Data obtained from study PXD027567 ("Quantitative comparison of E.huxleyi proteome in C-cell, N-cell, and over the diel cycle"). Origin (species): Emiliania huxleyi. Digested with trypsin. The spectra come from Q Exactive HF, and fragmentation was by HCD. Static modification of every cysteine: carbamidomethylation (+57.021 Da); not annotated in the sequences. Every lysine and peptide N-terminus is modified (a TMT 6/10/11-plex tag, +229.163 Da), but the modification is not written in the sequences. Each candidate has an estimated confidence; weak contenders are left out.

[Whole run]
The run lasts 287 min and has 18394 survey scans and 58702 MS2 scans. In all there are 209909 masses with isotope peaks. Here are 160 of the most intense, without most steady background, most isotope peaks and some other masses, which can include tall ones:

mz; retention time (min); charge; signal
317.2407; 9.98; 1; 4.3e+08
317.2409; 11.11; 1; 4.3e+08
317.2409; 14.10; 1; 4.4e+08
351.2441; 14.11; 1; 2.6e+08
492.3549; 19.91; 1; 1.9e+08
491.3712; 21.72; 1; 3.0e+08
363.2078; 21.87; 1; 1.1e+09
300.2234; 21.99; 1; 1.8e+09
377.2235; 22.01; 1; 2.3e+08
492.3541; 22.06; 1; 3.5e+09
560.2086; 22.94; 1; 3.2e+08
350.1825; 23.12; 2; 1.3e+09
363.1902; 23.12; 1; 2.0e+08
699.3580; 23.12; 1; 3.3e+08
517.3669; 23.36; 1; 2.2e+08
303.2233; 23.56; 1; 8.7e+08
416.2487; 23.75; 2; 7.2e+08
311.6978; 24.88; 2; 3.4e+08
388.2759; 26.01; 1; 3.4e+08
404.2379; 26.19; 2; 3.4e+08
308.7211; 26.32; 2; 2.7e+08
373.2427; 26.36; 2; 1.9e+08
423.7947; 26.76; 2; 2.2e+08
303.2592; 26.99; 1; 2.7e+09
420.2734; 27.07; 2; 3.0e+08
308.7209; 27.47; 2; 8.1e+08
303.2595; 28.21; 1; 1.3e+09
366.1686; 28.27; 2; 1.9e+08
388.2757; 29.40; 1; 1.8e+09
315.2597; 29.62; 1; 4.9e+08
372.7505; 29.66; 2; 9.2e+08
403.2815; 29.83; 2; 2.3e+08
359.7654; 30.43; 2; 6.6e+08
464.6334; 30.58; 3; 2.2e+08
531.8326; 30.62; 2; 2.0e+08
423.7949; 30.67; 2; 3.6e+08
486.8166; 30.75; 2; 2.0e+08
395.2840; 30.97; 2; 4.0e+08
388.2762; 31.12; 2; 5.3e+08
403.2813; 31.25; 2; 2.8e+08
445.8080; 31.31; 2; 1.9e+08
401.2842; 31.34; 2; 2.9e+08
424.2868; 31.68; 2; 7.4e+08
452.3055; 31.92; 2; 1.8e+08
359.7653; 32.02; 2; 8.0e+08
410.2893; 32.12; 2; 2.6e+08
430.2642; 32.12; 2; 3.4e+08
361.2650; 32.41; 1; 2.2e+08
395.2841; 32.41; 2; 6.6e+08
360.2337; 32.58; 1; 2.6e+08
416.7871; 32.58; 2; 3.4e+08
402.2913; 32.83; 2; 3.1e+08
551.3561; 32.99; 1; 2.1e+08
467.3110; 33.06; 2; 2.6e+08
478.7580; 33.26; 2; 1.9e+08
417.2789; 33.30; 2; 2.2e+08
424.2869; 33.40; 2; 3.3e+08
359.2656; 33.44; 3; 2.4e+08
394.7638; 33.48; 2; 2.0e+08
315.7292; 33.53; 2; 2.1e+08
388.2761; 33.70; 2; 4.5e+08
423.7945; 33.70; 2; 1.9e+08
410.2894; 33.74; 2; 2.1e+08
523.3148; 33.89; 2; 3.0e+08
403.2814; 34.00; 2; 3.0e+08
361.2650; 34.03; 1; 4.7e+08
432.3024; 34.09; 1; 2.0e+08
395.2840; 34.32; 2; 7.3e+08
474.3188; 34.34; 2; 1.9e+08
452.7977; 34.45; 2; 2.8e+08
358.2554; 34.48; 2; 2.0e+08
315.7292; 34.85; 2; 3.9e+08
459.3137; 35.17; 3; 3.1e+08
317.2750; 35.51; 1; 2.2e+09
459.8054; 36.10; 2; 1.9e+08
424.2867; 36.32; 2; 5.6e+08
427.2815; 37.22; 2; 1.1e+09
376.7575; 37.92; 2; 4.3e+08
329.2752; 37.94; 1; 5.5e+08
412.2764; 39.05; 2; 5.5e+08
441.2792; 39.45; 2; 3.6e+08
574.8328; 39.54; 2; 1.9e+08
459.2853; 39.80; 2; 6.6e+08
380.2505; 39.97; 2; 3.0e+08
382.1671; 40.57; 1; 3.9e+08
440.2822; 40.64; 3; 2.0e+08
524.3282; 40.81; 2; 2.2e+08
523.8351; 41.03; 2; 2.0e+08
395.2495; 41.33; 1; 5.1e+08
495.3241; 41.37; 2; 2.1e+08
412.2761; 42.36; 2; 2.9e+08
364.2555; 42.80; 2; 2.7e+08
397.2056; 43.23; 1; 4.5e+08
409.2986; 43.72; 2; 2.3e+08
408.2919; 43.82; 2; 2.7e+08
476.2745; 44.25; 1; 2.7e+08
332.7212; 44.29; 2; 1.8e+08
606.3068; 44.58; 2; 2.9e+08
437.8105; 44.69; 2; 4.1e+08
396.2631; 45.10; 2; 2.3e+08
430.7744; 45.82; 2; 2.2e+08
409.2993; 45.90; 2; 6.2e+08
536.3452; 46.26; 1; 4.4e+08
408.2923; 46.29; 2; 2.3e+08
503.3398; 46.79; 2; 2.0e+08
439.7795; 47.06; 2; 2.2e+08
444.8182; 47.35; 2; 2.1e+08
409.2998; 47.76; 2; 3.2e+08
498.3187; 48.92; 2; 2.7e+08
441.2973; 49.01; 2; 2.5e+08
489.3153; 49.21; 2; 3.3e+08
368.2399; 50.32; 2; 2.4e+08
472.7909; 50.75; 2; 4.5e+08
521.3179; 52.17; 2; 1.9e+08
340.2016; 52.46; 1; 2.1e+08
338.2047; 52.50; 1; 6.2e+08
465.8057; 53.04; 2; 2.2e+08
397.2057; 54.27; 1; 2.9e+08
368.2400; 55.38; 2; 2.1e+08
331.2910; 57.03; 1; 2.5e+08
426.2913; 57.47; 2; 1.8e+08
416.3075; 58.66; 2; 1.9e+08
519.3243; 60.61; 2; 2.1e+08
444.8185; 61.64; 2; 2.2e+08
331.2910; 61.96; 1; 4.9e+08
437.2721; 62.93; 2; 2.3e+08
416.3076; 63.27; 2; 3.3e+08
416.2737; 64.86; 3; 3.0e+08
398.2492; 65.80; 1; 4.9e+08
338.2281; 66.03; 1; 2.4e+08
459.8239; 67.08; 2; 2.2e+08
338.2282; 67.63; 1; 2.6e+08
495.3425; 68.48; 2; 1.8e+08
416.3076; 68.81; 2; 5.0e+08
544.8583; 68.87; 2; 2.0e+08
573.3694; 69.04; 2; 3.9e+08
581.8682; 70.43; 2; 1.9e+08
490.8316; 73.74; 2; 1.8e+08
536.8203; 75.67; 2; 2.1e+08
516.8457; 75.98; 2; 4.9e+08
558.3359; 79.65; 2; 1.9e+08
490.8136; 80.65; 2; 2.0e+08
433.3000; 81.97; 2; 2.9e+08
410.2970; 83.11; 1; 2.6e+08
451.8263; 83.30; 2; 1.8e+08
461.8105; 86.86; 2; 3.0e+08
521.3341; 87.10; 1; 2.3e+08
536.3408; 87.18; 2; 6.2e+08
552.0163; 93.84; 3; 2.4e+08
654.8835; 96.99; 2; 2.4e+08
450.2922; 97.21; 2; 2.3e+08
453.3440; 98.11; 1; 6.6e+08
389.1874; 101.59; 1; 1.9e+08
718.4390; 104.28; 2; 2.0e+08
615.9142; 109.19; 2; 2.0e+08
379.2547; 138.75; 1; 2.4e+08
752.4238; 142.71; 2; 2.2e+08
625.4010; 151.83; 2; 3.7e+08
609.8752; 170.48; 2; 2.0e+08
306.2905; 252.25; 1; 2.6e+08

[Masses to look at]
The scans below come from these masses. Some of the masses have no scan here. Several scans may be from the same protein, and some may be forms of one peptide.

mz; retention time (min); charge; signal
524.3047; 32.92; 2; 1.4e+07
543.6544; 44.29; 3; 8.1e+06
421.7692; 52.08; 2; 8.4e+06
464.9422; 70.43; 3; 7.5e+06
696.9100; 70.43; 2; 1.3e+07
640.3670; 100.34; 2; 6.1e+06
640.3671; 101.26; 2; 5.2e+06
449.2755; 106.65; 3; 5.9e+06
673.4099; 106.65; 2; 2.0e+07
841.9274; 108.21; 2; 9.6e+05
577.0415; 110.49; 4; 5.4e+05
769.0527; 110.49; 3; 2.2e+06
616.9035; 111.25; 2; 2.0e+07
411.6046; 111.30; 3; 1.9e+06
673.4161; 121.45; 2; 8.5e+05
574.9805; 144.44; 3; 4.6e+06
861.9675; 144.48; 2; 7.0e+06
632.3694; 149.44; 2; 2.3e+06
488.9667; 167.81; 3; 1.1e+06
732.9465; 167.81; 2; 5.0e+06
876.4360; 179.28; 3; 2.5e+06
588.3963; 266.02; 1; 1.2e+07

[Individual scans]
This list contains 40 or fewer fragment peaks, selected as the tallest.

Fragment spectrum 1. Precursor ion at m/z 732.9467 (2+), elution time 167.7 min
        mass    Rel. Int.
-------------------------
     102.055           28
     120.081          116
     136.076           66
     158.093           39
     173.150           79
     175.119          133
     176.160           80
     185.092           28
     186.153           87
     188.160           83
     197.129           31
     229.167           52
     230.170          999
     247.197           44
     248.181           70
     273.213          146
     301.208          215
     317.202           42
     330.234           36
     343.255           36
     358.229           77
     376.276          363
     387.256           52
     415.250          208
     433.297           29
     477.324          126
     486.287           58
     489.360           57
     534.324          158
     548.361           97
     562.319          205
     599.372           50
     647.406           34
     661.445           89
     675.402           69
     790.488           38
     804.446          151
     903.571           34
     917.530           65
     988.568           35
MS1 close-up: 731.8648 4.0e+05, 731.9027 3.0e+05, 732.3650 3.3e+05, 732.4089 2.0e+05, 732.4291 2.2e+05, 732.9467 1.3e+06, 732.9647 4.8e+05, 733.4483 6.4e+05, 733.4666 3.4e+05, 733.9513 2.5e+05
Candidate sequences:
  ANFIELATK 0.99
Matched peaks:
230.170 cleaved tag
376.276 y1
301.208 b1
415.250 b2
562.319 b3
534.324 a3
804.446 b5
273.213 a1
477.324 y2
120.081 immonium F
548.361 y3
661.445 y4
675.402 b4
917.530 b6
387.256 a2
790.488 y5
988.568 b7
647.406 a4
903.571 y6
102.055 immonium E

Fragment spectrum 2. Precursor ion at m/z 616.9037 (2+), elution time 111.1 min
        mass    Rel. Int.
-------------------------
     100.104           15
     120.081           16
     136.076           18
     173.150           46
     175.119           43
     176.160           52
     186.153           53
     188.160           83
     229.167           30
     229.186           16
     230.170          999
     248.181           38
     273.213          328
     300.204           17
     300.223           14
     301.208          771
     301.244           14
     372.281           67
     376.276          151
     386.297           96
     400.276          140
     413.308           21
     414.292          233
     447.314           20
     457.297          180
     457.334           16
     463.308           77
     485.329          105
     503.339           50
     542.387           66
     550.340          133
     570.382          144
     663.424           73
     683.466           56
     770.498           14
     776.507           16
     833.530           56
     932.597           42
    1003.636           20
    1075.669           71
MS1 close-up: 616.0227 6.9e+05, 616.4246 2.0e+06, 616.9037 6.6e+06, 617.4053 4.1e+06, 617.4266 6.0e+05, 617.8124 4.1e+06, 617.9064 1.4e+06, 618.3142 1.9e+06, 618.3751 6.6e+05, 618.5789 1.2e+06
Candidate sequences:
  AVGLLSSK 0.99
Matched peaks:
230.170 cleaved tag
301.208 b1
273.213 a1
457.297 b3
376.276 y1
570.382 b4
400.276 b2
550.340 y3
463.308 y2
663.424 y4
372.281 a2
542.387 a4
833.530 y6
683.466 b5
932.597 y7
776.507 y5
770.498 b6

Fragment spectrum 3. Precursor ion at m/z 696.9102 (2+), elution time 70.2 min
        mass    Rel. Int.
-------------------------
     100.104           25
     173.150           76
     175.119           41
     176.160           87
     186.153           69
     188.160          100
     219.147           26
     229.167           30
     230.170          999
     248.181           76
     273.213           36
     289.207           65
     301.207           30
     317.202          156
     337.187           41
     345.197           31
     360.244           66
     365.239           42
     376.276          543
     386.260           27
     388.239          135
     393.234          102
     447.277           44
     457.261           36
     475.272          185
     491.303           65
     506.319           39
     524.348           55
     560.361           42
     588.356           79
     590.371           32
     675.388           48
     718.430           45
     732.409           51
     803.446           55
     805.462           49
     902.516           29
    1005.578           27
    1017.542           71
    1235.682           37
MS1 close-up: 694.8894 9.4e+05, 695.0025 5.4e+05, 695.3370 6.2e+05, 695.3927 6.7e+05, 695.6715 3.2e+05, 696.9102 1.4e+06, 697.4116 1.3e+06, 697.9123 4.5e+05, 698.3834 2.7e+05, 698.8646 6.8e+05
Candidate sequences:
  SASLSGAVDK 0.99
Matched peaks:
230.170 cleaved tag
376.276 y1
475.272 b3
317.202 b1
388.239 b2
588.356 b4
1017.542 b9
360.244 a2
289.207 a1
491.303 y2
803.446 b7
732.409 b6
805.462 y6
675.388 b5
718.430 y5
447.277 a3
560.361 a4
457.261 b3-18
590.371 y3
902.516 b8
1005.578 y8

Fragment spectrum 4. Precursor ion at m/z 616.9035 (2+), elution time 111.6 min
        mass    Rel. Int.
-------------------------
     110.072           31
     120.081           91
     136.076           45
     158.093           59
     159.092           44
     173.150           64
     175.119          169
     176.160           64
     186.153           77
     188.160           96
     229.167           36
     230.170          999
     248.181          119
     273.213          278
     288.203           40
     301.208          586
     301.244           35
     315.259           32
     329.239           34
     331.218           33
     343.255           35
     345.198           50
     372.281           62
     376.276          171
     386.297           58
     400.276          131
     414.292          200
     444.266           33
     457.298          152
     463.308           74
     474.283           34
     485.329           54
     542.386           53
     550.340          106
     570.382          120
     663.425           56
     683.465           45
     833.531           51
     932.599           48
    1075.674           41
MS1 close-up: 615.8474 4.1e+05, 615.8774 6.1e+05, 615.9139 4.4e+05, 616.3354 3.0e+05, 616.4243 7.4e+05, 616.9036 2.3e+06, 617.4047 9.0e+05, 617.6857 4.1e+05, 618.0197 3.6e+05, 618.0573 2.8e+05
The same precursor as scan 2. The peaks in common include scan 2's b4, b5, y1, y2, y3, y4, y6 and y7.
Candidate sequences:
  AVGLLSSK 0.99
Matched peaks:
230.170 cleaved tag
301.208 b1
273.213 a1
376.276 y1
457.298 b3
400.276 b2
570.382 b4
550.340 y3
463.308 y2
372.281 a2
663.425 y4
542.386 a4
833.531 y6
932.599 y7
683.465 b5

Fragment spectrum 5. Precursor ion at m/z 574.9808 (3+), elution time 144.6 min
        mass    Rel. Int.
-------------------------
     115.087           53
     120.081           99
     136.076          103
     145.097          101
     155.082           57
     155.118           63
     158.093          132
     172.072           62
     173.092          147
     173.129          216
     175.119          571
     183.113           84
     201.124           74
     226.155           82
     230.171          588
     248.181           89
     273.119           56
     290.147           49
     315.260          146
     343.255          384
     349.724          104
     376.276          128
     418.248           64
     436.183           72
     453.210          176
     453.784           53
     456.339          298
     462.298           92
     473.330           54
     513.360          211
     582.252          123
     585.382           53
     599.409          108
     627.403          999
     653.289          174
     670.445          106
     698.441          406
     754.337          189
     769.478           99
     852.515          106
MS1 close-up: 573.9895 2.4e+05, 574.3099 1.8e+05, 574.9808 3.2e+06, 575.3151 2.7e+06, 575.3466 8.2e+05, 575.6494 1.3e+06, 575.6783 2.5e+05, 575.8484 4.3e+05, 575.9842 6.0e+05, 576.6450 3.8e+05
Candidate sequences:
  LLGNAATVTAEYDR 0.99
Matched peaks:
627.403 b4
230.171 cleaved tag
175.119 y1
698.441 b5
343.255 b1
456.339 b2
173.129 int(TV-28)
513.360 b3
754.337 y6
453.210 y3
653.289 y5
173.092 int(AT)
315.260 a1
158.093 y1-17
582.252 y4
599.409 a4
852.515 b7-18
670.445 a5
136.076 immonium Y
145.097 int(AT-28)
769.478 b6
183.113 int(TV-18)
201.124 int(TV)
436.183 y3-17
172.072 int(GN)
155.082 int(AT-18)
273.119 y2-17
290.147 y2

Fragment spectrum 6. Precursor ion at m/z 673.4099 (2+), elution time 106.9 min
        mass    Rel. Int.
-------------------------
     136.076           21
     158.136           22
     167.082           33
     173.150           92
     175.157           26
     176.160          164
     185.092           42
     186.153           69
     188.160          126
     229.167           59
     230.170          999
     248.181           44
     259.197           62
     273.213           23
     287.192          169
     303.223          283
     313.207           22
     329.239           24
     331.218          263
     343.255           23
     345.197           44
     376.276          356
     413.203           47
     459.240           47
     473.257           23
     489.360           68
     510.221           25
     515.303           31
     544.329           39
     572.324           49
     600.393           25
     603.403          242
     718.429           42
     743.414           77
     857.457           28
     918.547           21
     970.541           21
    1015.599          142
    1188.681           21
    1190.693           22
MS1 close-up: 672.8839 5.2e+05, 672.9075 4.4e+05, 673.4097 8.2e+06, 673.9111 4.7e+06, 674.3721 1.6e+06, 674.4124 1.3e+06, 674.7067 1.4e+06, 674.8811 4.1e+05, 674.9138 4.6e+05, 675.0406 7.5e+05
Candidate sequences:
  TPSLDNIK 0.99
Matched peaks:
230.170 cleaved tag
376.276 y1
303.223 a1
331.218 b1
603.403 y3
1015.599 y7
743.414 b5
489.360 y2
413.203 int(PSLD)
718.429 y4
515.303 b3
857.457 b6
970.541 b7
918.547 y6

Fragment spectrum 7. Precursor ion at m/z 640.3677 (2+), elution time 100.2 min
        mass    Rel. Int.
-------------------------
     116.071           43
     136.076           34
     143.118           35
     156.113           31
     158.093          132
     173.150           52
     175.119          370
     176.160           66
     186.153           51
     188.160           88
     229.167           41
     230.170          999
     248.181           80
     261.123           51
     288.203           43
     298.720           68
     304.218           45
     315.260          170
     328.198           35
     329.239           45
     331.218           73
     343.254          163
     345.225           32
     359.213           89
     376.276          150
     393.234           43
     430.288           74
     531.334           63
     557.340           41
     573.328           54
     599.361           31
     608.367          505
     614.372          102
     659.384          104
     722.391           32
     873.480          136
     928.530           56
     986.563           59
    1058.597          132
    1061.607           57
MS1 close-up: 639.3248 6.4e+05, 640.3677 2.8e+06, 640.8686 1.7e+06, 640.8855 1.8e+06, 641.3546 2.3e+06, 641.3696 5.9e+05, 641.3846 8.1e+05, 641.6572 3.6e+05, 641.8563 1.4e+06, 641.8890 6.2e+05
Candidate sequences:
  LSTM[Oxidation]LGSGLR 0.99
Matched peaks:
230.170 cleaved tag
608.367 precursor-64^2+
175.119 y1
315.260 a1
343.254 b1
873.480 y9-64
158.093 y1-17
614.372 b4-64
430.288 b2
531.334 b3
928.530 b8-64
288.203 y2
328.198 y3-17
345.225 y3

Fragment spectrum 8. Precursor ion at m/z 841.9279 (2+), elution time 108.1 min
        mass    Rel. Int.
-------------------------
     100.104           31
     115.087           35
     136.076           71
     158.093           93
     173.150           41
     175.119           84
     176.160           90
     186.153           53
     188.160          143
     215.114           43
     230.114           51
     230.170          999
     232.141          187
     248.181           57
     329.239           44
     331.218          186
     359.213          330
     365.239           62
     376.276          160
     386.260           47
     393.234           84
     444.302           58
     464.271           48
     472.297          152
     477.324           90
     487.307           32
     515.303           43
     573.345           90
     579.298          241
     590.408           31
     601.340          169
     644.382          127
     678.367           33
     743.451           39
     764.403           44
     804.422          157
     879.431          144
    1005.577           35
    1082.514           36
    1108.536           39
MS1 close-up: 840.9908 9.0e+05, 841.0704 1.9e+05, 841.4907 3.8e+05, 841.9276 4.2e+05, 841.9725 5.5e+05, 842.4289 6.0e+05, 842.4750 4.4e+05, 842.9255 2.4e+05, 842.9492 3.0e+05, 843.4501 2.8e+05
Candidate sequences:
  ELEYDTQLTEGR 0.99
Matched peaks:
230.170 cleaved tag
359.213 b1
232.141 y2
331.218 a1
601.340 b3
804.422 y7
472.297 b2
879.431 b5
158.093 y1-17
573.345 a3
175.119 y1
136.076 immonium Y
444.302 a2
230.114 int(TQ)
764.403 b4
215.114 y2-17
1108.536 b7
1082.514 y9

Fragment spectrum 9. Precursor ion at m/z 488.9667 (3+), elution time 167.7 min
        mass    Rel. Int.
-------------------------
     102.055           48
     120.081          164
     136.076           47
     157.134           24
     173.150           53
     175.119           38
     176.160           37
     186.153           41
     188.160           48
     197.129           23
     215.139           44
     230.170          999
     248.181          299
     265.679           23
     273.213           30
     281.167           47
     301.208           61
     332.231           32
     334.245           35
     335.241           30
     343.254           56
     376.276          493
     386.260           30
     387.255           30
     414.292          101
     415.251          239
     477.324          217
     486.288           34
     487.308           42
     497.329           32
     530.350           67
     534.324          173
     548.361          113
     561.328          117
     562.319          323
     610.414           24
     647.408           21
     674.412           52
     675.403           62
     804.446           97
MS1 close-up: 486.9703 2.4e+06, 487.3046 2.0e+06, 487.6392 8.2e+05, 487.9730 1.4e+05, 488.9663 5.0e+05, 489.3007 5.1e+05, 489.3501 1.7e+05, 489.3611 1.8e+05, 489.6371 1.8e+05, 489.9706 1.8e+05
Same neutral mass as scan 1, in a different charge state and at about the same time. Recurring here: that scan's b1, b2, b3, b4, b5, y1, y2 and y3.
Candidate sequences:
  ANFIELATK 0.99
Matched peaks:
230.170 cleaved tag
376.276 y1
562.319 b3
415.251 b2
477.324 y2
534.324 a3
120.081 immonium F
548.361 y3
804.446 b5
530.350 y3-18
675.403 b4
301.208 b1
102.055 immonium E
273.213 a1
387.255 a2
265.679 y3-18^2+
647.408 a4

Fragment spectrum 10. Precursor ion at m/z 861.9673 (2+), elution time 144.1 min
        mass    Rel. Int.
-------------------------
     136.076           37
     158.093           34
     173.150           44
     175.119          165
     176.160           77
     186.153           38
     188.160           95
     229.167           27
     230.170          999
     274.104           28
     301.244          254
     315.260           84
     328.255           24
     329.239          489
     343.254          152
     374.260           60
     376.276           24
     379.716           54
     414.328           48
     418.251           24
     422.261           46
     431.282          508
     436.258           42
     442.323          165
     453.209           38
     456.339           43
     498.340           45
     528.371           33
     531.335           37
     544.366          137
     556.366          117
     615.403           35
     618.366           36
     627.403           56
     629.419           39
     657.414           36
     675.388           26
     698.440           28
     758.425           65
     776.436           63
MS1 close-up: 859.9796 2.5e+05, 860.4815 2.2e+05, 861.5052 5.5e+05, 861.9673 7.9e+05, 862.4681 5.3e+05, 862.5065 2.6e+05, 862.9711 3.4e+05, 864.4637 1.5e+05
The same neutral mass as scan 5, in a different charge state and at about the same time. Recurring here: scan 5's b1, b2, b4, b5, y1 and y3.
Candidate sequences:
  LLGNAATVTAEYDR 0.90
Matched peaks:
230.170 cleaved tag
175.119 y1
343.254 b1
315.260 a1
627.403 b4
456.339 b2
453.209 y3
136.076 immonium Y
158.093 y1-17
698.440 b5

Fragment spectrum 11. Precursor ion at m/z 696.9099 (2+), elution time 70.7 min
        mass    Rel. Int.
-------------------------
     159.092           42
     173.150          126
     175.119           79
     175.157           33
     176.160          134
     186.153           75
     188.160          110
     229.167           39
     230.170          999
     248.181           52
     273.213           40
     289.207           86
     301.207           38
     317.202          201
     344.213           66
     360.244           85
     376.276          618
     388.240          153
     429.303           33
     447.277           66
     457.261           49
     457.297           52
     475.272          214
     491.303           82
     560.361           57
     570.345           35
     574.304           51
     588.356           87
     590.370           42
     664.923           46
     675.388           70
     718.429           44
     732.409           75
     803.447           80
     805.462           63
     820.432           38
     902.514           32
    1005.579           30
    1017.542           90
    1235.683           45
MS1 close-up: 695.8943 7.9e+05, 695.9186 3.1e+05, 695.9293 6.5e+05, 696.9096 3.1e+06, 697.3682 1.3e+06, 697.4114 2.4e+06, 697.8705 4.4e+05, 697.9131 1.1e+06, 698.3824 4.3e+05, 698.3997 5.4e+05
Same precursor as scan 3. The peaks in common include scan 3's b8, b9, y1, y2, y3, y5, y6 and y8.
Candidate sequences:
  SASLSGAVDK 0.99
Matched peaks:
230.170 cleaved tag
376.276 y1
475.272 b3
317.202 b1
388.240 b2
1017.542 b9
588.356 b4
289.207 a1
360.244 a2
491.303 y2
803.447 b7
732.409 b6
675.388 b5
447.277 a3
805.462 y6
560.361 a4
457.261 b3-18
718.429 y5
590.370 y3
570.345 b4-18
902.514 b8
1005.579 y8

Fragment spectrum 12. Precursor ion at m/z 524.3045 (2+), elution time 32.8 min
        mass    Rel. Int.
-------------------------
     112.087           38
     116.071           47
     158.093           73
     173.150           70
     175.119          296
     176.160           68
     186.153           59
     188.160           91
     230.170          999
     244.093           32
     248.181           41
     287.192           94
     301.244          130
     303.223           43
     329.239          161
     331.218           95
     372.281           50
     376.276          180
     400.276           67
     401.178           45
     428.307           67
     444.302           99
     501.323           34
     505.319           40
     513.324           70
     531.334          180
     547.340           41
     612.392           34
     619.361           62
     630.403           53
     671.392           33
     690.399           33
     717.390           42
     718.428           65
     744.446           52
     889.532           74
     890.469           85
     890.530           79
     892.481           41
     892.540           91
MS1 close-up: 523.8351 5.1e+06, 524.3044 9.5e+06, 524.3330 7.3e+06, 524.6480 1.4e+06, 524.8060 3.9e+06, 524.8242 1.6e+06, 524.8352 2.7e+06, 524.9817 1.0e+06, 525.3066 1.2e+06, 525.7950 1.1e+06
Candidate sequences:
  TLSVNER 0.99
Matched peaks:
230.170 cleaved tag
175.119 y1
531.334 b3
444.302 b2
331.218 b1
158.093 y1-17
513.324 b3-18
630.403 b4
744.446 b5
401.178 y3-17
303.223 a1
717.390 y6
112.087 immonium R-17
612.392 b4-18

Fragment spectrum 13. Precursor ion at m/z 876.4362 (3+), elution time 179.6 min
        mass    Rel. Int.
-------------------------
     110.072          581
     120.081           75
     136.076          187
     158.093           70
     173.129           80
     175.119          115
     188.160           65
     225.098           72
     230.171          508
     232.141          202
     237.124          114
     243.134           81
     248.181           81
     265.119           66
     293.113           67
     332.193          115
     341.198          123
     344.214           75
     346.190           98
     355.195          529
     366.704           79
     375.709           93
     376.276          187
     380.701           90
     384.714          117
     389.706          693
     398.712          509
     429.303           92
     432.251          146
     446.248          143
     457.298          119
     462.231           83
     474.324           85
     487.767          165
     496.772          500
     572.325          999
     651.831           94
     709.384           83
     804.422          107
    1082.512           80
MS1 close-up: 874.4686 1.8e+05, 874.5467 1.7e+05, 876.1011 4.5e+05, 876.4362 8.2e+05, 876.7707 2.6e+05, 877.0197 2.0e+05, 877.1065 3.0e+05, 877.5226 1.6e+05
Candidate sequences:
  GGLDHSLTYELEYDTQLTEGR picked at isotope +1 0.99
Matched peaks:
572.325 b4
389.706 b6-18^2+
110.072 immonium H
355.195 b5^2+
398.712 b6^2+
230.171 cleaved tag
496.772 b8-18^2+
232.141 y2
136.076 immonium Y
446.248 b7-18^2+
457.298 b3
175.119 y1
237.124 int(TY-28)
804.422 y7
346.190 b5-18^2+
651.831 b10^2+
429.303 a3
709.384 b5
462.231 y4
243.134 int(EL)
1082.512 y9
344.214 b2
225.098 int(HS)
158.093 y1-17
293.113 int(YE)
265.119 int(TY)

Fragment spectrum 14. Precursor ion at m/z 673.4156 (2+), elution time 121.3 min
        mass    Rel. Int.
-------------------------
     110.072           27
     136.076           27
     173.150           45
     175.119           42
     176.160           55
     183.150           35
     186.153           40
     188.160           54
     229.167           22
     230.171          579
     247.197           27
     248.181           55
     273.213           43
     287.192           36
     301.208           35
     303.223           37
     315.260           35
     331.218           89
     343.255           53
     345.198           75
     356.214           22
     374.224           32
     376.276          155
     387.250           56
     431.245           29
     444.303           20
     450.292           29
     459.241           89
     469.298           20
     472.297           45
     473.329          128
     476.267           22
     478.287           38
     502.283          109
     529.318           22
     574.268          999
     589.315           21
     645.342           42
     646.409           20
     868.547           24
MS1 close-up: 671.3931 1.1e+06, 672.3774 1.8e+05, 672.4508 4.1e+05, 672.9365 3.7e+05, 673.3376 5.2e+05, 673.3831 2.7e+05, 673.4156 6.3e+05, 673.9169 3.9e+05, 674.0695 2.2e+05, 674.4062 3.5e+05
Candidate sequences:
  TFPLGGAPK 0.50
Matched peaks:
230.171 cleaved tag
376.276 y1
473.329 y2
331.218 b1
478.287 b2
303.223 a1
450.292 a2
868.547 y7

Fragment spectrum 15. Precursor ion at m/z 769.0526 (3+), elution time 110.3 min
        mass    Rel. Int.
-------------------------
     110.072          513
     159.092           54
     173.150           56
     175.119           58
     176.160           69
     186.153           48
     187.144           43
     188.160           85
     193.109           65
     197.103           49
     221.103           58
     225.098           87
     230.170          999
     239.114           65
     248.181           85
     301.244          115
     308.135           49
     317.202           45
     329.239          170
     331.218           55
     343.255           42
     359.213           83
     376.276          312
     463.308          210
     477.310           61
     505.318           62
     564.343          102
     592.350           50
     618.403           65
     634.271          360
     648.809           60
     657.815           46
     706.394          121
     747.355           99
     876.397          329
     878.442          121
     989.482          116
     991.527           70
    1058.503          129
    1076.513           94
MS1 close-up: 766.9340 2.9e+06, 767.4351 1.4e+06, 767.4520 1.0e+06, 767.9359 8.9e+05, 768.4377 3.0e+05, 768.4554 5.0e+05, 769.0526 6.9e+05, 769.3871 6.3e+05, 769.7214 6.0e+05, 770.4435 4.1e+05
Candidate sequences:
  ECDLELSHTLGDNESK 0.99
Matched peaks:
230.170 cleaved tag
110.072 immonium H
634.271 b3
876.397 b5
376.276 y1
463.308 y2
1058.503 b7-18
706.394 y4
878.442 y6
989.482 b6
747.355 b4
1076.513 b7
225.098 int(SH)
359.213 b1
991.527 y7
239.114 int(HT)
648.809 b9-18^2+
221.103 int(HT-18)
331.218 a1
592.350 y3
197.103 int(SH-28)
657.815 b9^2+

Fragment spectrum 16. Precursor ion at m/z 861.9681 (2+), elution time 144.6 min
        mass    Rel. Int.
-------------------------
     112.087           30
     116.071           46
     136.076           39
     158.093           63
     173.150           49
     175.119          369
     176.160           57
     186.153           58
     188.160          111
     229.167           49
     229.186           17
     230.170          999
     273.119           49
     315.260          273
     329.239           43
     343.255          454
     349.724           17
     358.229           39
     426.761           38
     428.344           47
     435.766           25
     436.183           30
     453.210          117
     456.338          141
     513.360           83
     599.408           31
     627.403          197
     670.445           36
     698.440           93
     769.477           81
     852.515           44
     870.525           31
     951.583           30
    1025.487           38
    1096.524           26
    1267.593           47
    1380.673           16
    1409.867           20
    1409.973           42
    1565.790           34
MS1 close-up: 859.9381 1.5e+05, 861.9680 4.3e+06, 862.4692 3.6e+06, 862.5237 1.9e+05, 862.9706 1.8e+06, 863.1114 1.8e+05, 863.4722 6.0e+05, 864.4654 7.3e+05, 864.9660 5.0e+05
Same neutral mass as scan 5, at another charge and at about the same time. Recurring here: scan 5's b1, b2, b3, b4, b5, b6, y1 and y3.
Candidate sequences:
  LLGNAATVTAEYDR 0.99
Matched peaks:
230.170 cleaved tag
343.255 b1
175.119 y1
315.260 a1
627.403 b4
456.338 b2
453.210 y3
698.440 b5
513.360 b3
769.477 b6
158.093 y1-17
273.119 y2-17
428.344 a2
1267.593 y12
852.515 b7-18
136.076 immonium Y
1025.487 y9
670.445 a5
870.525 b7
599.408 a4
112.087 immonium R-17
436.183 y3-17
951.583 b8-18
1096.524 y10
1380.673 y13

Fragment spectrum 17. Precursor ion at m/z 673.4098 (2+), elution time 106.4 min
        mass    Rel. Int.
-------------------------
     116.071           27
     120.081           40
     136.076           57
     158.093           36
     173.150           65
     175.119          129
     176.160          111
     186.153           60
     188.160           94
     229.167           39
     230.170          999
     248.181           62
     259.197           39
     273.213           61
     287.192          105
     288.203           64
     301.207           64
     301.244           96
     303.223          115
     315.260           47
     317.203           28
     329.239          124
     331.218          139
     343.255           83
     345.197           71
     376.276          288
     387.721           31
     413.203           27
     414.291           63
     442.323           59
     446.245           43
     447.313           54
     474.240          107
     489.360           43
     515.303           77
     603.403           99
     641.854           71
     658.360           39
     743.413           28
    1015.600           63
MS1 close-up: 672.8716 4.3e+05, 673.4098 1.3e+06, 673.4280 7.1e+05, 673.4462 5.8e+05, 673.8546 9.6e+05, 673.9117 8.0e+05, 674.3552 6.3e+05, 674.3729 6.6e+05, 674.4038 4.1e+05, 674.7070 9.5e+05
Same precursor as scan 6. The peaks in common include scan 6's b1, b3, b5, y1, y2, y3 and y7.
Candidate sequences:
  TPSLDNIK 0.98
Matched peaks:
230.170 cleaved tag
376.276 y1
331.218 b1
303.223 a1
603.403 y3
515.303 b3
1015.600 y7
489.360 y2
743.413 b5
413.203 int(PSLD)

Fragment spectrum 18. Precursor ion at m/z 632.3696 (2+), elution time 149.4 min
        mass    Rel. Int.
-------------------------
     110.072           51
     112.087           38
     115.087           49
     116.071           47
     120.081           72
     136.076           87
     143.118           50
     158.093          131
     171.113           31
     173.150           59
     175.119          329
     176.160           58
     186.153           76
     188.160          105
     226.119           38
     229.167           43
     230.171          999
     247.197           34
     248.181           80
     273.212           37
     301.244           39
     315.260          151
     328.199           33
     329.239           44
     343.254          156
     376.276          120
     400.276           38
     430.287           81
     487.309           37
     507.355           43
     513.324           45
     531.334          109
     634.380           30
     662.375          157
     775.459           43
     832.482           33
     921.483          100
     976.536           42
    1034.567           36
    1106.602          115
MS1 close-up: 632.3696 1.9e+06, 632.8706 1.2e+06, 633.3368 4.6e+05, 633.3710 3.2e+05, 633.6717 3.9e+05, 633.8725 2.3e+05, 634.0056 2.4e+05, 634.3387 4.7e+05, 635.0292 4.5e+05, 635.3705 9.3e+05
Against scan 7, the neutral mass is about 16.00 Da lighter. Recurring here: that scan's b1, b2, b3 and y1.
Candidate sequences:
  LSTMLGSGLR 0.99
Matched peaks:
230.171 cleaved tag
175.119 y1
662.375 b4
343.254 b1
315.260 a1
158.093 y1-17
531.334 b3
921.483 y9
430.287 b2
513.324 b3-18
775.459 b5
976.536 b8
112.087 immonium R-17
328.199 y3-17
832.482 b6
634.380 a4

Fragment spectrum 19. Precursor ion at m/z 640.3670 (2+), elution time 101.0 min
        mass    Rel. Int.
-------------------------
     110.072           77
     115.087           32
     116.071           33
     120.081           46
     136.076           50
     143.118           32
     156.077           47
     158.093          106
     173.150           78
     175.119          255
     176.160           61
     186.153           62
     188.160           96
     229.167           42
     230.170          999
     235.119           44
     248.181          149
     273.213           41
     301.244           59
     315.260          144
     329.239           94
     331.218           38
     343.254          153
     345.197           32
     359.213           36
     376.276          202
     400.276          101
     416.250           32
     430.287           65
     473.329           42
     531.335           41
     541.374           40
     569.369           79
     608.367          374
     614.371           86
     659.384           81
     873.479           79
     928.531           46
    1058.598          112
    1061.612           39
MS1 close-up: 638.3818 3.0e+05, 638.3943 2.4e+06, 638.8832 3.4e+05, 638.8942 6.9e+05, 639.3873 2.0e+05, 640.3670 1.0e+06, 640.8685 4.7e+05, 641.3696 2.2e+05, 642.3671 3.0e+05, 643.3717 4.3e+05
The same precursor as scan 7. Shared peaks include that scan's b1, b2, b3 and y1.
Candidate sequences:
  LSTM[Oxidation]LGSGLR 0.90
Matched peaks:
230.170 cleaved tag
608.367 precursor-64^2+
175.119 y1
343.254 b1
315.260 a1
158.093 y1-17
614.371 b4-64
873.479 y9-64
430.287 b2
928.531 b8-64
531.335 b3

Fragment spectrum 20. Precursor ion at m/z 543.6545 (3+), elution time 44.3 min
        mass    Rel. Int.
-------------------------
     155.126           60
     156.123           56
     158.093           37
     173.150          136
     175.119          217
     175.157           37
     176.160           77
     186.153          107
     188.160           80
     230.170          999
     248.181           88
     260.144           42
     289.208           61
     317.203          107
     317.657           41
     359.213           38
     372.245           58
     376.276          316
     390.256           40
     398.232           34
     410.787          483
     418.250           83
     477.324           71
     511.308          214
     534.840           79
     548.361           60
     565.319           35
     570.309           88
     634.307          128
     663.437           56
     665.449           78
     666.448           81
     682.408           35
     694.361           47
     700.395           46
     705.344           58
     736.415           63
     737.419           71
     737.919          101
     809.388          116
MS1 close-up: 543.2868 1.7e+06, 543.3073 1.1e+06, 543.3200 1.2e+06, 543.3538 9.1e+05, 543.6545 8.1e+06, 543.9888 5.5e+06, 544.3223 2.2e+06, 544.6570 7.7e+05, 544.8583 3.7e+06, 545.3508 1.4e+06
Candidate sequences: none found

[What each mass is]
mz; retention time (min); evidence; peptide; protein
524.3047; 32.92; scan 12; TLSVNER; Pseudouridine synthase RsuA/RluA-like domain-containing protein (R1DY36)
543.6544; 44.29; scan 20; unassigned; -
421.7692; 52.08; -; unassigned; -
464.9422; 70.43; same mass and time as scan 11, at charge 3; SASLSGAVDK; Pseudouridine synthase RsuA/RluA-like domain-containing protein (R1DY36)
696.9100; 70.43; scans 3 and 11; SASLSGAVDK; Pseudouridine synthase RsuA/RluA-like domain-containing protein (R1DY36)
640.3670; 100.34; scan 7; LSTM[Oxidation]LGSGLR; Pseudouridine synthase RsuA/RluA-like domain-containing protein (R1DY36)
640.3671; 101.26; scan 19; LSTM[Oxidation]LGSGLR; Pseudouridine synthase RsuA/RluA-like domain-containing protein (R1DY36)
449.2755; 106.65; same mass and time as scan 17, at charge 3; TPSLDNIK; Pseudouridine synthase RsuA/RluA-like domain-containing protein (R1DY36)
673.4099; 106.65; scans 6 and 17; TPSLDNIK; Pseudouridine synthase RsuA/RluA-like domain-containing protein (R1DY36)
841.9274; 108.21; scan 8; ELEYDTQLTEGR; Pseudouridine synthase RsuA/RluA-like domain-containing protein (R1DY36)
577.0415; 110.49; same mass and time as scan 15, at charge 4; ECDLELSHTLGDNESK; Pseudouridine synthase RsuA/RluA-like domain-containing protein (R1DY36)
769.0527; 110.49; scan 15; ECDLELSHTLGDNESK; Pseudouridine synthase RsuA/RluA-like domain-containing protein (R1DY36)
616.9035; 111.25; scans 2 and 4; AVGLLSSK; Pseudouridine synthase RsuA/RluA-like domain-containing protein (R1DY36)
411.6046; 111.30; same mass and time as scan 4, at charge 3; AVGLLSSK; Pseudouridine synthase RsuA/RluA-like domain-containing protein (R1DY36)
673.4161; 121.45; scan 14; TFPLGGAPK (uncertain); Pseudouridine synthase RsuA/RluA-like domain-containing protein (R1DY36), if the peptide is right
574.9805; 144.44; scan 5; LLGNAATVTAEYDR; Pseudouridine synthase RsuA/RluA-like domain-containing protein (R1DY36)
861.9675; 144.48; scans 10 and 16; LLGNAATVTAEYDR; Pseudouridine synthase RsuA/RluA-like domain-containing protein (R1DY36)
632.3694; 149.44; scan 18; LSTMLGSGLR; Pseudouridine synthase RsuA/RluA-like domain-containing protein (R1DY36)
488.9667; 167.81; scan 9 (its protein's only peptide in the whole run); ANFIELATK; Uncharacterized protein (A0A7S3WF24) (rests on one peptide)
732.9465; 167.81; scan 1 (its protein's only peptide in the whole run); ANFIELATK; Uncharacterized protein (A0A7S3WF24) (rests on one peptide)
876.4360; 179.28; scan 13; GGLDHSLTYELEYDTQLTEGR picked at isotope +1; Pseudouridine synthase RsuA/RluA-like domain-containing protein (R1DY36)
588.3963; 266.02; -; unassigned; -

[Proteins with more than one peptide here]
- Scans 2, 3, 4, 5, 6, 7, 8, 10, 11, 12, 13, 15, 16, 17, 18 and 19: 9 peptides of Pseudouridine synthase RsuA/RluA-like domain-containing protein (EMIHUDRAFT_454260, R1DY36). These scans cover residues 296-303, 312-325, 334-343, 391-413, 416-433 and 438-458 of its 505 residues. Scan 14 may belong here too.